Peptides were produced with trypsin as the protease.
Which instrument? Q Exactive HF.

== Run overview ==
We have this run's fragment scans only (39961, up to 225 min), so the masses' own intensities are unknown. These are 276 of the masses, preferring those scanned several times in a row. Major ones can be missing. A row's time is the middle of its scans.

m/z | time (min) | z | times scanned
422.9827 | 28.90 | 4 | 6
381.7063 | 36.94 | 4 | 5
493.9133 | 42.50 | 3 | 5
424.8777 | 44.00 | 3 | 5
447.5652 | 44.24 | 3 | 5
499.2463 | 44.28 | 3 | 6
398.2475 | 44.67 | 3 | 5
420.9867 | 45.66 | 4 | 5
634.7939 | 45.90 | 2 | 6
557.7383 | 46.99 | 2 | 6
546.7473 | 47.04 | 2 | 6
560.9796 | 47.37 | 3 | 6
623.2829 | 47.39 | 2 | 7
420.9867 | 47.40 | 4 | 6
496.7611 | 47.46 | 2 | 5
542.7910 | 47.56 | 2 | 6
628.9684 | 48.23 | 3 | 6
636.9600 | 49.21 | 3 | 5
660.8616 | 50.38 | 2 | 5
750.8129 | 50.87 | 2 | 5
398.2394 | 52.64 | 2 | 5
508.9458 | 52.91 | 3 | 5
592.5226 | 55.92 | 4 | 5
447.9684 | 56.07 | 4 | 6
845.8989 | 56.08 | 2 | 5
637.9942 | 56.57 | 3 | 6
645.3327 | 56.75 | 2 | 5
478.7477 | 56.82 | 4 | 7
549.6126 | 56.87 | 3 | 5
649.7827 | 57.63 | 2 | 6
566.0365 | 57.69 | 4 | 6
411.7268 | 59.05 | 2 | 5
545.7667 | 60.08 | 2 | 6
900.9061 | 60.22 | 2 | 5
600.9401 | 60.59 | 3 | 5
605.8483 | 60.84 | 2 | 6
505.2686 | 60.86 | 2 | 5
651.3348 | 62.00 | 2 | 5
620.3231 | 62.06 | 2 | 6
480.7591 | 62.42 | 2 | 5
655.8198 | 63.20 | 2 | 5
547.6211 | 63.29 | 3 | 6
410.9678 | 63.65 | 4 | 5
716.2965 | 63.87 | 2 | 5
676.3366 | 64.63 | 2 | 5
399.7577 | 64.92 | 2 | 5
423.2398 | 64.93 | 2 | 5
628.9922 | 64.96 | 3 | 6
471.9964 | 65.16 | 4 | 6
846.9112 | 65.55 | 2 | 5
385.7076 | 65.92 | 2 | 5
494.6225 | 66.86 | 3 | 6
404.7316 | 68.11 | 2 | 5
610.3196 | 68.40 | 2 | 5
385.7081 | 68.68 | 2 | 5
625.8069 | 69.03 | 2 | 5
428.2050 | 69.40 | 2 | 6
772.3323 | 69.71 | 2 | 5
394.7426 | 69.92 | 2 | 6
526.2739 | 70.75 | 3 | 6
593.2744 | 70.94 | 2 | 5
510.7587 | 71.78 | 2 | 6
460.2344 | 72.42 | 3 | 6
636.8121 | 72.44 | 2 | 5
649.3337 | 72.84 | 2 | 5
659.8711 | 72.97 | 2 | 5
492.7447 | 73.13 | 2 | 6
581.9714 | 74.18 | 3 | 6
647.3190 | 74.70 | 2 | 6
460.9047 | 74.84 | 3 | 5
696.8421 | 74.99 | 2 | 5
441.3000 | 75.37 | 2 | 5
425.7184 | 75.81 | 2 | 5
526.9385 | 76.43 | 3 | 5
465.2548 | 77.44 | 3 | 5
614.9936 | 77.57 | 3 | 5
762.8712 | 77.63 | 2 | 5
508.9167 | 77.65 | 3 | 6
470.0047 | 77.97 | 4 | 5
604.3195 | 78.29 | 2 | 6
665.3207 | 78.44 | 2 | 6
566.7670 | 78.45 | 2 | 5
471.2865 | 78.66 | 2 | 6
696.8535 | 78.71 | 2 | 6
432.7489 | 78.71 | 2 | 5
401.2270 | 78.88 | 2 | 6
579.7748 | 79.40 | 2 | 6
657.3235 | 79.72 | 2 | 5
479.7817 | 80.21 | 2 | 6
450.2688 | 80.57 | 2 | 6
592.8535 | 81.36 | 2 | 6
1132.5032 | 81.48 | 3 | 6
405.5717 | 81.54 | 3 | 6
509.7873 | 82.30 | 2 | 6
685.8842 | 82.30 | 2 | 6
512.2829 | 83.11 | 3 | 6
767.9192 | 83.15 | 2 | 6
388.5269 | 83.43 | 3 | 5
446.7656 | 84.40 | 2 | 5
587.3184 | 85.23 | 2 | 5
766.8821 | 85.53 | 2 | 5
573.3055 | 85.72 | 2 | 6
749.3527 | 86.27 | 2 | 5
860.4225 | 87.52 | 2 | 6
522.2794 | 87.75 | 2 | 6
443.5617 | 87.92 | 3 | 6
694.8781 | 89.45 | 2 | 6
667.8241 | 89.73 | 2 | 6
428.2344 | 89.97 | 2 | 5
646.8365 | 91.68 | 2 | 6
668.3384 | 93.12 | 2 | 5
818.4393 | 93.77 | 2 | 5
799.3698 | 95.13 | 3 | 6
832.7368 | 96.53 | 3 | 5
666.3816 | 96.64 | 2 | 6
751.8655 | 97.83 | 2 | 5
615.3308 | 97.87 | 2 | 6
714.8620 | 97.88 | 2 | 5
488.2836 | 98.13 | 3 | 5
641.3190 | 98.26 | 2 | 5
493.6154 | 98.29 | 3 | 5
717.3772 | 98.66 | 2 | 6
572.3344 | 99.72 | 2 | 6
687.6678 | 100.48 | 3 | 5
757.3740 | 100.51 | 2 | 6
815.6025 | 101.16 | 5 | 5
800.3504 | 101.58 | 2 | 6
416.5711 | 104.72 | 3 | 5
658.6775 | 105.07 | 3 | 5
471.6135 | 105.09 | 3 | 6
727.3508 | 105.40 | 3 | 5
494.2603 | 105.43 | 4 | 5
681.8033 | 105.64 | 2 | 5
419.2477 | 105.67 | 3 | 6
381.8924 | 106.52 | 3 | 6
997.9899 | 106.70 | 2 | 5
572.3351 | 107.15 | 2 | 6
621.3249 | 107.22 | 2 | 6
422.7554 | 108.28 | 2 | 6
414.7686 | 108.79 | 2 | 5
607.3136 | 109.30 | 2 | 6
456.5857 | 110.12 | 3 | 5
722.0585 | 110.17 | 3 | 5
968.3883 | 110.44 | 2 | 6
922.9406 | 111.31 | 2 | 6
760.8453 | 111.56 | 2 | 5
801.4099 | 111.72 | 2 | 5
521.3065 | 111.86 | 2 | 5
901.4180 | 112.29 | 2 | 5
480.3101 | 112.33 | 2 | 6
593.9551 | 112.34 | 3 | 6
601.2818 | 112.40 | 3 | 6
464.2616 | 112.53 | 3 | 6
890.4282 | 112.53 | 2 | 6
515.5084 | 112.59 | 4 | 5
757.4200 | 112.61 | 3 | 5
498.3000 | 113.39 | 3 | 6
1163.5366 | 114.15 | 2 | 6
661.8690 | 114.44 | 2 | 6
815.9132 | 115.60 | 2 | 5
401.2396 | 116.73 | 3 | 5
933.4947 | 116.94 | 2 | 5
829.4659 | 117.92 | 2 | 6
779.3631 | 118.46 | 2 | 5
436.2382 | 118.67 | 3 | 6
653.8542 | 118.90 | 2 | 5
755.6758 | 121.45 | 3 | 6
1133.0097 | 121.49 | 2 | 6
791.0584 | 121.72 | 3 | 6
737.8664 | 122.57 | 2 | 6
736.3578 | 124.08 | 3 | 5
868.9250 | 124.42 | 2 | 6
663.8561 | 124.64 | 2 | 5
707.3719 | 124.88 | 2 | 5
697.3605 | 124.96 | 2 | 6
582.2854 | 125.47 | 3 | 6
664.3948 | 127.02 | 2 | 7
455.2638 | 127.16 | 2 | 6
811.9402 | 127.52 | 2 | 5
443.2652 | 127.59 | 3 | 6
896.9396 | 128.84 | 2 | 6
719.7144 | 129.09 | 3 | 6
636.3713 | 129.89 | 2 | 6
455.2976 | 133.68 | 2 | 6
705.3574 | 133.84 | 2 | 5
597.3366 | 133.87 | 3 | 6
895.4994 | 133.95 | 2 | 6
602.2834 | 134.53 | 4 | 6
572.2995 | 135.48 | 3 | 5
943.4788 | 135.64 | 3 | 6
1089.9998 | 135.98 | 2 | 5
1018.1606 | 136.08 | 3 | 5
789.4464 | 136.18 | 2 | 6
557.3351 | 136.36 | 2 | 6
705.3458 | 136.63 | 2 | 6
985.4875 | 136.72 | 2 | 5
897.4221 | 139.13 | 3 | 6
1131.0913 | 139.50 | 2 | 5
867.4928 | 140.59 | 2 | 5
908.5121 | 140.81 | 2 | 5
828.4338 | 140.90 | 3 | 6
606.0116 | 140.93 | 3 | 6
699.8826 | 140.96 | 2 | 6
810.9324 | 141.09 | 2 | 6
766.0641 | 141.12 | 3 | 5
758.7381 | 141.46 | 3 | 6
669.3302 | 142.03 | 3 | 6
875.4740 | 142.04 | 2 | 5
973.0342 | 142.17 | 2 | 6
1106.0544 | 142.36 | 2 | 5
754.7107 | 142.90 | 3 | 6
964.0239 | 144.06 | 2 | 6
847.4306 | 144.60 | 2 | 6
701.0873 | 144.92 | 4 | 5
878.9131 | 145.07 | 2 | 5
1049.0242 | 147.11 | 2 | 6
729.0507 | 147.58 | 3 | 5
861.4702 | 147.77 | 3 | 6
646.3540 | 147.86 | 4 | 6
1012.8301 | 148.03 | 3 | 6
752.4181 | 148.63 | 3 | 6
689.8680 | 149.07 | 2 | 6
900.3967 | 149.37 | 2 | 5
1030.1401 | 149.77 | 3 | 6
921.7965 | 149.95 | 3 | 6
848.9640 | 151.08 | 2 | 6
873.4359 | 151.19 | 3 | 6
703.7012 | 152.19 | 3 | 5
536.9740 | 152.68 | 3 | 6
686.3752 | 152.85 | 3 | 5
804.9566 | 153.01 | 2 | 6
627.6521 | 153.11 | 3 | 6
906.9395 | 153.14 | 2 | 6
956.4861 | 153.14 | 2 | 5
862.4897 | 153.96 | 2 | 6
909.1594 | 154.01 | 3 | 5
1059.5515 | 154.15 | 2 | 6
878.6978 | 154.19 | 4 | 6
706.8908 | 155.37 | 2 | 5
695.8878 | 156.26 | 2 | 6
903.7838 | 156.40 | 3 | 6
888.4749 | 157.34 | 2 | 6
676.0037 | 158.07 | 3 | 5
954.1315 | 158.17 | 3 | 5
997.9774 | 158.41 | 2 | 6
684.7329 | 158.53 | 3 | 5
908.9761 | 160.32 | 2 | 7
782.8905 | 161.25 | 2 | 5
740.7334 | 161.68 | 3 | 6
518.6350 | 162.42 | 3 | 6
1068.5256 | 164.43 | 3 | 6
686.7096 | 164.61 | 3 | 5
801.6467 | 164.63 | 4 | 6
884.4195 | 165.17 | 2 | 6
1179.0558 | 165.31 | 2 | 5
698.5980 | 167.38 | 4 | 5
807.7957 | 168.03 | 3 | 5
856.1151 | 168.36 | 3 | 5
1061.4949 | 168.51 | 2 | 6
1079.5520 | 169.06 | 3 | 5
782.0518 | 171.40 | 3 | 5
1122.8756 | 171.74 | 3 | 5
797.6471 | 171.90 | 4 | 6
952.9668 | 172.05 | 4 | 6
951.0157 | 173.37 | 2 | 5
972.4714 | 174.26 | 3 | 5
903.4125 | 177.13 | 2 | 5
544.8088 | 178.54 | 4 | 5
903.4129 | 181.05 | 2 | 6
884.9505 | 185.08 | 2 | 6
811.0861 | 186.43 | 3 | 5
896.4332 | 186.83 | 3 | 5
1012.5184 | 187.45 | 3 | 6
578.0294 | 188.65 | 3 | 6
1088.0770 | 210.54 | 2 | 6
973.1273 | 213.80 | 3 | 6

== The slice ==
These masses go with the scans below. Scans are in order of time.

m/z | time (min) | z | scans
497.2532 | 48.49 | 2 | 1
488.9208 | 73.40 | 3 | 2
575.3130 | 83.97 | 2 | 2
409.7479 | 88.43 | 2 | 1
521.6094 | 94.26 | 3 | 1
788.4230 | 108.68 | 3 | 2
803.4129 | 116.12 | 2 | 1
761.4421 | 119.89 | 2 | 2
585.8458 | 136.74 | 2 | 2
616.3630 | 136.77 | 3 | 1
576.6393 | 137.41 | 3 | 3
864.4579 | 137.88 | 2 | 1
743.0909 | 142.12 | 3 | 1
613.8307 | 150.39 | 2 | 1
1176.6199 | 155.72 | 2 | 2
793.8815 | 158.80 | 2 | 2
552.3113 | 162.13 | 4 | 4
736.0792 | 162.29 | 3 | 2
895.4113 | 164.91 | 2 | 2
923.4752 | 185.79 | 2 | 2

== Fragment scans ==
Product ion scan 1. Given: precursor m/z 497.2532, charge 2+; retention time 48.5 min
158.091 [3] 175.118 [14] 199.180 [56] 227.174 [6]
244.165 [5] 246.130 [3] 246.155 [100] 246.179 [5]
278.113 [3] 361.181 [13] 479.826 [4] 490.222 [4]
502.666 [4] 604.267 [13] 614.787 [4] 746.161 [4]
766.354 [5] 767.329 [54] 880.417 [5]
Peak annotations:
mz,ion
175.118,y1
246.155,y2
361.181,y3
490.222,y4
604.267,y5
767.329,y6
880.417,y7
227.174,b2
158.091,y1-NH3
199.180,a2
278.113,internal YN
Proposed peptide: IIYNEN[Deamidated]AR
Estimated probability: 0.99

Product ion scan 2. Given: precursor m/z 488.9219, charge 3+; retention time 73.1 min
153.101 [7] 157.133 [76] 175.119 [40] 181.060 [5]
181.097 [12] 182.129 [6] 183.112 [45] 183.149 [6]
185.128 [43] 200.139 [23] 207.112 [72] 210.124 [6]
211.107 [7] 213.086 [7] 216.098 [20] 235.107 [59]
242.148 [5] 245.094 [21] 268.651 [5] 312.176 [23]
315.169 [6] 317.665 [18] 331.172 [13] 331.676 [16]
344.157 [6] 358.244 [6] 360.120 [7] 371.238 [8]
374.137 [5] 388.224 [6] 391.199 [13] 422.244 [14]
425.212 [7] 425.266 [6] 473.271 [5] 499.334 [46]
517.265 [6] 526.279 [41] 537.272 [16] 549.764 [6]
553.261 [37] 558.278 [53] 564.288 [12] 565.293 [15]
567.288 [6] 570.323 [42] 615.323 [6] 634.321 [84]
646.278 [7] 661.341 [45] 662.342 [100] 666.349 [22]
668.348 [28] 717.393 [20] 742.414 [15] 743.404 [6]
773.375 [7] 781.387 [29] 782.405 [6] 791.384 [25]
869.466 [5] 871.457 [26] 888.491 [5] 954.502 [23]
Peak annotations:
mz,ion
422.244,y3
537.272,y4
634.321,y5
317.665,y5++
781.387,y6
391.199,y6++
315.169,b3
358.244,y3-CH4SO
473.271,y4-CH4SO
570.323,y5-CH4SO
717.393,y6-CH4SO
567.288,y10-NH3++
210.124,b2-H2O
211.107,b2-NH3
425.212,b4-H2O
666.349,b7-H2O
200.139,a2
Proposed peptide: QVSQAGIFPDM[Oxidation]KK
Estimated probability: 0.90

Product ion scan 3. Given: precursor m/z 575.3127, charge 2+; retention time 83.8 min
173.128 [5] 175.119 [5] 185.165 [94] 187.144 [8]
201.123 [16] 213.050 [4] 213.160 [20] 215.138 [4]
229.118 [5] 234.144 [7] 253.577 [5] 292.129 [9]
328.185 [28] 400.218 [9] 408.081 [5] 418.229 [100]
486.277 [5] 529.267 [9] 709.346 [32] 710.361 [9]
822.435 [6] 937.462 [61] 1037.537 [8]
Peak annotations:
mz,ion
234.144,y2
418.229,y4
709.346,y6
822.435,y7
937.462,y8
213.160,b2
328.185,b3
400.218,y4-H2O
529.267,y5-NH3
185.165,a2
201.123,internal DI-CO
229.118,internal DI
292.129,internal YQ
Proposed peptide: IVDIYQPSSK
Estimated probability: 0.98

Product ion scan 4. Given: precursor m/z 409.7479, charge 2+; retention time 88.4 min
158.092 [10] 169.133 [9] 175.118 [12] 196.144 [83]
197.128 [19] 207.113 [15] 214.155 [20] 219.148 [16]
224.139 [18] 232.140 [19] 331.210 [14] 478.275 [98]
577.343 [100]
Peak annotations:
mz,ion
175.118,y1
232.140,y2
331.210,y3
478.275,y4
577.343,y5
158.092,y1-NH3
224.139,b2-H2O
214.155,a2
Proposed peptide: QIVFVGR
Estimated probability: 0.98

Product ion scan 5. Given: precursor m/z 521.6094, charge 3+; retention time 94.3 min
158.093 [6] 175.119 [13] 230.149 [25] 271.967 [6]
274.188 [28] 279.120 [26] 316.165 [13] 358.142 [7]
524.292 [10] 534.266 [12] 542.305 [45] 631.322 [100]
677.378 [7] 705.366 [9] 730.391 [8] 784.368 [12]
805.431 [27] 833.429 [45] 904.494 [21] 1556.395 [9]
Peak annotations:
mz,ion
175.119,y1
274.188,y2
534.266,y4
631.322,y5
316.165,y5++
730.391,y6
542.305,b6
705.366,b7
833.429,b8
158.093,y1-NH3
524.292,b6-H2O
805.431,a8
358.142,internal PME
Proposed peptide: RVGGATYQVPMEVR
Estimated probability: 0.99

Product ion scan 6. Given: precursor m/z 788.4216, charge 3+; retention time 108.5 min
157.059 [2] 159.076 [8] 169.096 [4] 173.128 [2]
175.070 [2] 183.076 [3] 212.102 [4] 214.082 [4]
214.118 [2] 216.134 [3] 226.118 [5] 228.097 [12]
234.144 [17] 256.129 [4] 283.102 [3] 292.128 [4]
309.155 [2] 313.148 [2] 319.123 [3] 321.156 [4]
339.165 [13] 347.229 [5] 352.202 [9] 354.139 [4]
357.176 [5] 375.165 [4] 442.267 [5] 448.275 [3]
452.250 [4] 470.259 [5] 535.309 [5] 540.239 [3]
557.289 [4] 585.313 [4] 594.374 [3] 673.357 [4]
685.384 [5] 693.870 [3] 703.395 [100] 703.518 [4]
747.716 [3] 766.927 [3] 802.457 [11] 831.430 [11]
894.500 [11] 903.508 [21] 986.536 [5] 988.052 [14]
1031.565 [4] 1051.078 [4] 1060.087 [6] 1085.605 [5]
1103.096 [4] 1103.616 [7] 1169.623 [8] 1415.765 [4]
Peak annotations:
mz,ion
234.144,y2
347.229,y3
448.275,y4
535.309,y5
703.395,y7
352.202,y7++
802.457,y8
903.508,y9
1031.565,y10
766.927,y14++
894.500,y16++
1103.096,y21++
159.076,b2
831.430,b9
1169.623,b12
585.313,b12++
216.134,y2-H2O
685.384,y7-H2O
1051.078,y20-NH3++
228.097,b3-H2O
157.059,internal SS-H2O
169.096,internal PA
175.070,internal SS
226.118,internal PQ
256.129,internal PAS
292.128,internal YQ
319.123,internal SSGS
357.176,internal PAST
470.259,internal PASTI
557.289,internal PASTIS
Proposed peptide: ASSGSSVVRPQLYQTVPASTISK
Estimated probability: 0.99

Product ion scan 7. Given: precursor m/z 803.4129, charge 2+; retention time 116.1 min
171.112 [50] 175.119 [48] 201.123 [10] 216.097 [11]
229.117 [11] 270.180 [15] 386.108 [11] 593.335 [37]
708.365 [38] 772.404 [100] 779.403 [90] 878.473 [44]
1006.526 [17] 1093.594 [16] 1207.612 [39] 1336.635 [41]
Peak annotations:
mz,ion
175.119,y1
593.335,y5
708.365,y6
779.403,y7
878.473,y8
1006.526,y9
1207.612,y11
1336.635,y12
171.112,b2
270.180,b3
201.123,internal VE-CO
216.097,internal SQ
229.117,internal VE
Proposed peptide: VAVENSQVADTFAVR
Estimated probability: 0.99

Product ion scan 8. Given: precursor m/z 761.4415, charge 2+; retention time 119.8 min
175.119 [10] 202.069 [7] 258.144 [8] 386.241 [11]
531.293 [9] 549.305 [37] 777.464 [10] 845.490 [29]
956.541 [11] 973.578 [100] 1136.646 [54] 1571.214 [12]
Peak annotations:
mz,ion
777.464,y6
973.578,y8
1136.646,y9
258.144,b3
386.241,b4
549.305,b5
531.293,b5-H2O
Proposed peptide: SGIKYPVIVRFDK
Estimated probability: 0.90

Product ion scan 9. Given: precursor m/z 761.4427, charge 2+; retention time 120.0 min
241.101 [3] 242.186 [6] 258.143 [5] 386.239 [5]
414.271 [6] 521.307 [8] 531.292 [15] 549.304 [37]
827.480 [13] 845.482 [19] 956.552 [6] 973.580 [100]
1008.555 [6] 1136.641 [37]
Same precursor as scan 8 and at about the same time. Shared peaks include that scan's b3, b4, b5, y8 and y9.
Peak annotations:
mz,ion
973.580,y8
1136.641,y9
258.143,b3
386.239,b4
549.304,b5
956.552,y8-NH3
531.292,b5-H2O
521.307,a5
242.186,internal IK
Proposed peptide: SGIKYPVIVRFDK
Estimated probability: 0.90

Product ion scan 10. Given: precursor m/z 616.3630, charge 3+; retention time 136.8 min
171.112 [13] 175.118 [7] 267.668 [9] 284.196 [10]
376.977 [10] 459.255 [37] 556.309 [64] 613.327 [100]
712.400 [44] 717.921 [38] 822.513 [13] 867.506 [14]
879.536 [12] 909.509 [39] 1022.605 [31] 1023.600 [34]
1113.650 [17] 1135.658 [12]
Peak annotations:
mz,ion
459.255,y5
556.309,y6
613.327,y7
712.400,y8
717.921,y15++
867.506,y18++
171.112,b2
284.196,b3
909.509,b9
1022.605,b10
1023.600,b10 M+1
Proposed peptide: LGLEPSRGVLLVGPPGTGK
Estimated probability: 0.99

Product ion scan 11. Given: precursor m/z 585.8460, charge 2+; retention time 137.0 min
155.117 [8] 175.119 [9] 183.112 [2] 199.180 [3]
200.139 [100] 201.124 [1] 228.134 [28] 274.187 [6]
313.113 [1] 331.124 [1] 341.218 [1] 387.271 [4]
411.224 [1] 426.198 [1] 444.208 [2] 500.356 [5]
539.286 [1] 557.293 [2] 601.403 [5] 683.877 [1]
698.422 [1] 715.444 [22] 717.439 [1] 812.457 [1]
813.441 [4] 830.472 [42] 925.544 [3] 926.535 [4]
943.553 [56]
Peak annotations:
mz,ion
175.119,y1
274.187,y2
387.271,y3
500.356,y4
715.444,y6
830.472,y7
943.553,y8
228.134,b2
341.218,b3
557.293,b5
698.422,y6-NH3
812.457,y7-H2O
813.441,y7-NH3
925.544,y8-H2O
926.535,y8-NH3
539.286,b5-H2O
200.139,a2
313.113,internal DTN-H2O
331.124,internal DTN
444.208,internal LDTN
Proposed peptide: [Carbamidomethyl]-IGLDTNILVR
Estimated probability: 0.60
Other possibilities: QVLDGGTVIIR [0.10]
Another sequence also explains some of the peaks.

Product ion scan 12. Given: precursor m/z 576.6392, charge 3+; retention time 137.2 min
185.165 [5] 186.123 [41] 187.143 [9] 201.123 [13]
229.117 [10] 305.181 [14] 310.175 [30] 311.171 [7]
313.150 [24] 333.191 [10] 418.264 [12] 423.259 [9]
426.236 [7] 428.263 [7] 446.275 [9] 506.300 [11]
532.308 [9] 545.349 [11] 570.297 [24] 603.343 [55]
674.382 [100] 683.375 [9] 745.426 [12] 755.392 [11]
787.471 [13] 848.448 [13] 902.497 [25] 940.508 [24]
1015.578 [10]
Peak annotations:
mz,ion
310.175,y2
423.259,y3
570.297,y4
683.375,y5
333.191,b3
446.275,b4
545.349,b5
674.382,b6
745.426,b7
848.448,y7-CH4SO
428.263,b4-H2O
186.123,internal GK
201.123,internal VE-CO
229.117,internal VE
Proposed peptide: FGKLVEAADNLM[Oxidation]IYK
Estimated probability: 0.99

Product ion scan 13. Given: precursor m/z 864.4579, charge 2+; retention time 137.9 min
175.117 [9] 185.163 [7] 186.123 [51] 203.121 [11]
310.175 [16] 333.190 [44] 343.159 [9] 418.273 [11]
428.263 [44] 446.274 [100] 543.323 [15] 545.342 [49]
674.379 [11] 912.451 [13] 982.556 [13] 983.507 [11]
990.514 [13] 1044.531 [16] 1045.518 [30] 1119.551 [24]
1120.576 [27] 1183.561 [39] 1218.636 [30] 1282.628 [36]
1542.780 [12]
The same neutral mass as scan 12, in a different charge state. The peaks in common include scan 12's b3, b4, b5, b6 and y2.
Peak annotations:
mz,ion
310.175,y2
912.451,y7
1183.561,y10
1282.628,y11
333.190,b3
446.274,b4
545.342,b5
674.379,b6
1045.518,b10
1218.636,y11-CH4SO
428.263,b4-H2O
186.123,internal GK
343.159,internal DNL
Proposed peptide: FGKLVEAADNLM[Oxidation]IYK
Estimated probability: 0.99

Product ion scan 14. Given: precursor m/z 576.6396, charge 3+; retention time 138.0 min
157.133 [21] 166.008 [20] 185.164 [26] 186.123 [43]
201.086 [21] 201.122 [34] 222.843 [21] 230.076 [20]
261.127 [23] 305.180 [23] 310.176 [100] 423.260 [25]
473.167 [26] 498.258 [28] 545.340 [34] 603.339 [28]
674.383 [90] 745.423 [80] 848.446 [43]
The same precursor as scan 12. The peaks in common include that scan's b5, b6, b7, y2 and y3.
Peak annotations:
mz,ion
310.176,y2
423.260,y3
545.340,b5
674.383,b6
745.423,b7
848.446,y7-CH4SO
186.123,internal GK
201.086,internal EA
230.076,internal DN
261.127,internal LM[Oxidation]
Proposed peptide: FGKLVEAADNLM[Oxidation]IYK
Estimated probability: 0.90

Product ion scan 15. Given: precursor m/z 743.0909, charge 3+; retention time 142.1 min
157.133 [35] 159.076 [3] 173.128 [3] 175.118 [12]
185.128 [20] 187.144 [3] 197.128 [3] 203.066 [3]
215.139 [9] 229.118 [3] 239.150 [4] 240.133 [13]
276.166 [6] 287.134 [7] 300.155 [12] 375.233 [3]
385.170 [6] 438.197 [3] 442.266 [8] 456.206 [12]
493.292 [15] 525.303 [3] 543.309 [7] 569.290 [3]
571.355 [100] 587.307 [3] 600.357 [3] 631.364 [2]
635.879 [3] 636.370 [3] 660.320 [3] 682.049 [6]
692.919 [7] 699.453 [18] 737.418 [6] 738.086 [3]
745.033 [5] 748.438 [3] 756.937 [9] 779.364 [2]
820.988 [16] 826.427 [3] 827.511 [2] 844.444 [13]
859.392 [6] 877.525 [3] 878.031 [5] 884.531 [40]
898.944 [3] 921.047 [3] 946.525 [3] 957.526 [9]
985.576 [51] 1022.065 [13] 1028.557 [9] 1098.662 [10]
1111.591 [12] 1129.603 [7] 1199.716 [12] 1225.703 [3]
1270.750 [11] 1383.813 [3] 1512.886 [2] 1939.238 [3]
Peak annotations:
mz,ion
175.118,y1
276.166,y2
375.233,y3
571.355,y5
699.453,y6
827.511,y7
884.531,y8
985.576,y9
493.292,y9++
1098.662,y10
1199.716,y11
600.357,y11++
1270.750,y12
635.879,y12++
1383.813,y13
1512.886,y14
756.937,y14++
820.988,y15++
877.525,y16++
921.047,y17++
1022.065,y19++
185.128,b2
300.155,b3
587.307,b6
844.444,b8
957.526,b9
1028.557,b10
1129.603,b11
748.438,y14-NH3++
456.206,b5-H2O
569.290,b6-H2O
826.427,b8-H2O
1111.591,b11-H2O
157.133,a2
737.418,precursor-NH3+++
159.076,internal TG
187.144,internal TI-CO
197.128,internal PV
203.066,internal DS
215.139,internal TI
229.118,internal LD
287.134,internal TGQ
442.266,internal KEIA
878.031,y16++ M+1
Proposed peptide: ALDSSIKEIATITGQKPVVTR
Estimated probability: 0.99

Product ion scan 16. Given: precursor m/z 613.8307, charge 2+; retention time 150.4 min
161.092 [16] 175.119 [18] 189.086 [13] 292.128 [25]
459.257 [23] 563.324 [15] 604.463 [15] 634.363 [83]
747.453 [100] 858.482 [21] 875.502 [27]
Peak annotations:
mz,ion
175.119,y1
563.324,y4
634.363,y5
747.453,y6
875.502,y7
189.086,b2
858.482,y7-NH3
161.092,a2
292.128,internal YQ
Proposed peptide: TSYQIAQFLR
Estimated probability: 0.99

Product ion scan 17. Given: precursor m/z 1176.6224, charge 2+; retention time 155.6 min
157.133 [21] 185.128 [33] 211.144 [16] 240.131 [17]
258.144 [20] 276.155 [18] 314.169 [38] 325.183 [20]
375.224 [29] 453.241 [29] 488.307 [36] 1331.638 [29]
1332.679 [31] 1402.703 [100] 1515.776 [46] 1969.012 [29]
Peak annotations:
mz,ion
276.155,y2
375.224,y3
488.307,y4
1402.703,y14
1515.776,y15
185.128,b2
314.169,b3
258.144,y2-H2O
157.133,a2
211.144,internal PL
325.183,internal PLN
453.241,internal PLNQ
Proposed peptide: ALEAPLNQIANNSGVEGSVIVEK
Estimated probability: 0.90

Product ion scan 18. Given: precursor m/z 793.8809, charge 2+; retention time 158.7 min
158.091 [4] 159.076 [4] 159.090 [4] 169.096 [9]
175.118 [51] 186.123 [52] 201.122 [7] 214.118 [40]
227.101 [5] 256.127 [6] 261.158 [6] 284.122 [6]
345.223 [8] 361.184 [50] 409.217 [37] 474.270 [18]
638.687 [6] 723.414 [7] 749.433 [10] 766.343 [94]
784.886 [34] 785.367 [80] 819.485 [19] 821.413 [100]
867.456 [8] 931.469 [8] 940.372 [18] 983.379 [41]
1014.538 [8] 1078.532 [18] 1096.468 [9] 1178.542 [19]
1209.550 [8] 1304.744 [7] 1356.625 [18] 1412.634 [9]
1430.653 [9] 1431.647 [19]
Peak annotations:
mz,ion
175.118,y1
409.217,y3
766.343,y7
214.118,b2
361.184,b3
474.270,b4
821.413,b7
1178.542,b11
1412.634,b13
158.091,y1-NH3
983.379,y9-NH3
1096.468,y10-NH3
1209.550,y11-NH3
186.123,a2
785.367,precursor-NH3++
261.158,internal FL
Proposed peptide: NVFLLPDGNGEFSR + a sodium ion in place of a proton (+21.982 Da) (site open)
Estimated probability: 0.40

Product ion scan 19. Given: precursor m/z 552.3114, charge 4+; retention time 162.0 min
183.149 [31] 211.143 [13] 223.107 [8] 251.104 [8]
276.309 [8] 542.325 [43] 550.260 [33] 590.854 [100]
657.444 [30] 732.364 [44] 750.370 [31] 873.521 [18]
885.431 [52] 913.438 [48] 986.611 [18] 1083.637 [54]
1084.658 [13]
Peak annotations:
mz,ion
657.444,y5
873.521,y7
986.611,y8
1083.637,y9
542.325,y9++
590.854,y10++
550.260,b4
750.370,b6
913.438,b7
732.364,b6-H2O
183.149,internal LP-CO
211.143,internal LP
223.107,internal SY-CO
251.104,internal SY
Proposed peptide: RYETLSYLPPLTDLQIRK
Estimated probability: 0.90

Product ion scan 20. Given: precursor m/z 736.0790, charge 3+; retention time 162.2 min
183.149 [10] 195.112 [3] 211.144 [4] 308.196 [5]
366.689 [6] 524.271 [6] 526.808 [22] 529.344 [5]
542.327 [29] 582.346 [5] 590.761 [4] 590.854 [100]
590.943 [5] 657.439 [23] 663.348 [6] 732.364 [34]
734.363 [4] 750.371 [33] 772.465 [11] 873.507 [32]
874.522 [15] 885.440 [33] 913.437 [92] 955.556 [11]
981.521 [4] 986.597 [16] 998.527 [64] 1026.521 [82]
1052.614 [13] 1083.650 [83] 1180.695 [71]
The same neutral mass as scan 19, at another charge and at about the same time. Shared peaks include scan 19's b6, b7, y5, y7, y8, y9, y9++ and y10++.
Peak annotations:
mz,ion
657.439,y5
772.465,y6
873.507,y7
986.597,y8
1083.650,y9
542.327,y9++
1180.695,y10
590.854,y10++
663.348,b5
750.371,b6
913.437,b7
1026.521,b8
582.346,y10-NH3++
732.364,b6-H2O
366.689,b6-H2O++
885.440,a7
998.527,a8
183.149,internal LP-CO
195.112,internal PP
211.144,internal LP
308.196,internal LPP
524.271,internal PPLTD
Proposed peptide: RYETLSYLPPLTDLQIRK
Estimated probability: 0.99

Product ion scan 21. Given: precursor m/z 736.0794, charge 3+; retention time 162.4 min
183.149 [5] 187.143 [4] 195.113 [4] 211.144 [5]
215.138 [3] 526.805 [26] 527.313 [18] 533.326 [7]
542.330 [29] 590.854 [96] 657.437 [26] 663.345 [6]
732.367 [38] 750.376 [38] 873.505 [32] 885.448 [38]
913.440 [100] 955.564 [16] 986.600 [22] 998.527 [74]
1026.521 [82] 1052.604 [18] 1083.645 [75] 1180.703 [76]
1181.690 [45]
The same neutral mass as scan 19, at another charge and at about the same time. Recurring here: scan 19's b6, b7, y5, y7, y8, y9, y9++ and y10++.
Peak annotations:
mz,ion
657.437,y5
873.505,y7
986.600,y8
1083.645,y9
542.330,y9++
1180.703,y10
590.854,y10++
663.345,b5
750.376,b6
913.440,b7
1026.521,b8
533.326,y9-H2O++
732.367,b6-H2O
885.448,a7
998.527,a8
183.149,internal LP-CO
187.143,internal TL-CO
195.113,internal PP
211.144,internal LP
215.138,internal TL
Proposed peptide: RYETLSYLPPLTDLQIRK
Estimated probability: 0.90

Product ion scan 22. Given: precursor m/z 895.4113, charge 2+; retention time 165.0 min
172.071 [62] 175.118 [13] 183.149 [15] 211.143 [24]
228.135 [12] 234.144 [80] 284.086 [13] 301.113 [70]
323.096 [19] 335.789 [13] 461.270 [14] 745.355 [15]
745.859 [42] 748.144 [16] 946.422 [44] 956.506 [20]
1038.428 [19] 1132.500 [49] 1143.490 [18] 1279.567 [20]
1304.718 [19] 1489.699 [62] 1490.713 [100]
Peak annotations:
mz,ion
234.144,y2
461.270,y4
946.422,y9
1132.500,y10
1279.567,y11
1489.699,y13
745.355,y13++
301.113,b3
1038.428,b9
284.086,b3-NH3
183.149,internal PL-CO
211.143,internal PL
228.135,internal NL
1490.713,y13 M+1
Proposed peptide: DGQPLFWGDGYANLSK + a sodium ion in place of a proton (+21.982 Da) (site open)
Estimated probability: 0.40

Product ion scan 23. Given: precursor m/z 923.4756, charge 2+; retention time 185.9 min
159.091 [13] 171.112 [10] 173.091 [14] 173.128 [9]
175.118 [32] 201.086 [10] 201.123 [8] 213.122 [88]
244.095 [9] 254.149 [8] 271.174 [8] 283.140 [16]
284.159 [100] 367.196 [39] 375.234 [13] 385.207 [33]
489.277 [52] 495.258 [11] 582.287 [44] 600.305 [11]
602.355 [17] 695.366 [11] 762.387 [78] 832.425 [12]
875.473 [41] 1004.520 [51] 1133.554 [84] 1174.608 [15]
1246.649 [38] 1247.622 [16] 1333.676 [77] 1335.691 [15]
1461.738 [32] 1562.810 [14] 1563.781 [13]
Peak annotations:
mz,ion
175.118,y1
375.234,y3
489.277,y4
602.355,y5
762.387,y6
875.473,y7
1004.520,y8
1133.554,y9
1246.649,y10
1333.676,y11
1461.738,y12
1562.810,y13
213.122,b2
284.159,b3
385.207,b4
600.305,b6
271.174,y2-NH3
367.196,b4-H2O
495.258,b5-H2O
582.287,b6-H2O
695.366,b7-H2O
171.112,internal VA
173.091,internal AT
173.128,internal SL-CO
201.123,internal SL
Proposed peptide: [Acetyl]-AVATQSLEELC[Carbamidomethyl]INSIR
Estimated probability: 0.99

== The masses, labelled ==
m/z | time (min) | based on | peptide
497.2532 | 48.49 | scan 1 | IIYNEN[Deamidated]AR
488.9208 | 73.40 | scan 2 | QVSQAGIFPDM[Oxidation]KK
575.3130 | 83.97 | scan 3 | IVDIYQPSSK
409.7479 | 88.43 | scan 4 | QIVFVGR
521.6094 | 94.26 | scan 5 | RVGGATYQVPMEVR
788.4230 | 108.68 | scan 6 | ASSGSSVVRPQLYQTVPASTISK
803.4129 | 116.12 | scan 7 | VAVENSQVADTFAVR
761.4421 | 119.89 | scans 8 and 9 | SGIKYPVIVRFDK
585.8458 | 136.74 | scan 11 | [Carbamidomethyl]-IGLDTNILVR (uncertain)
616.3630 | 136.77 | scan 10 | LGLEPSRGVLLVGPPGTGK
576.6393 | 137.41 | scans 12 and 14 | FGKLVEAADNLM[Oxidation]IYK
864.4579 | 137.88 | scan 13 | FGKLVEAADNLM[Oxidation]IYK
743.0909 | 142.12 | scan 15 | ALDSSIKEIATITGQKPVVTR
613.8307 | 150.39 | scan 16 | TSYQIAQFLR
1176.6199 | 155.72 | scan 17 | ALEAPLNQIANNSGVEGSVIVEK
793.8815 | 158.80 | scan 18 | NVFLLPDGNGEFSR, carrying a sodium ion in place of a proton (+21.982 Da) at an undetermined site (only a guess)
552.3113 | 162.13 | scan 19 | RYETLSYLPPLTDLQIRK
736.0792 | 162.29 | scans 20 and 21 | RYETLSYLPPLTDLQIRK
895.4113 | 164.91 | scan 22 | DGQPLFWGDGYANLSK + a sodium ion in place of a proton (+21.982 Da) (site open) (only a guess)
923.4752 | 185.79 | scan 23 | [Acetyl]-AVATQSLEELC[Carbamidomethyl]INSIR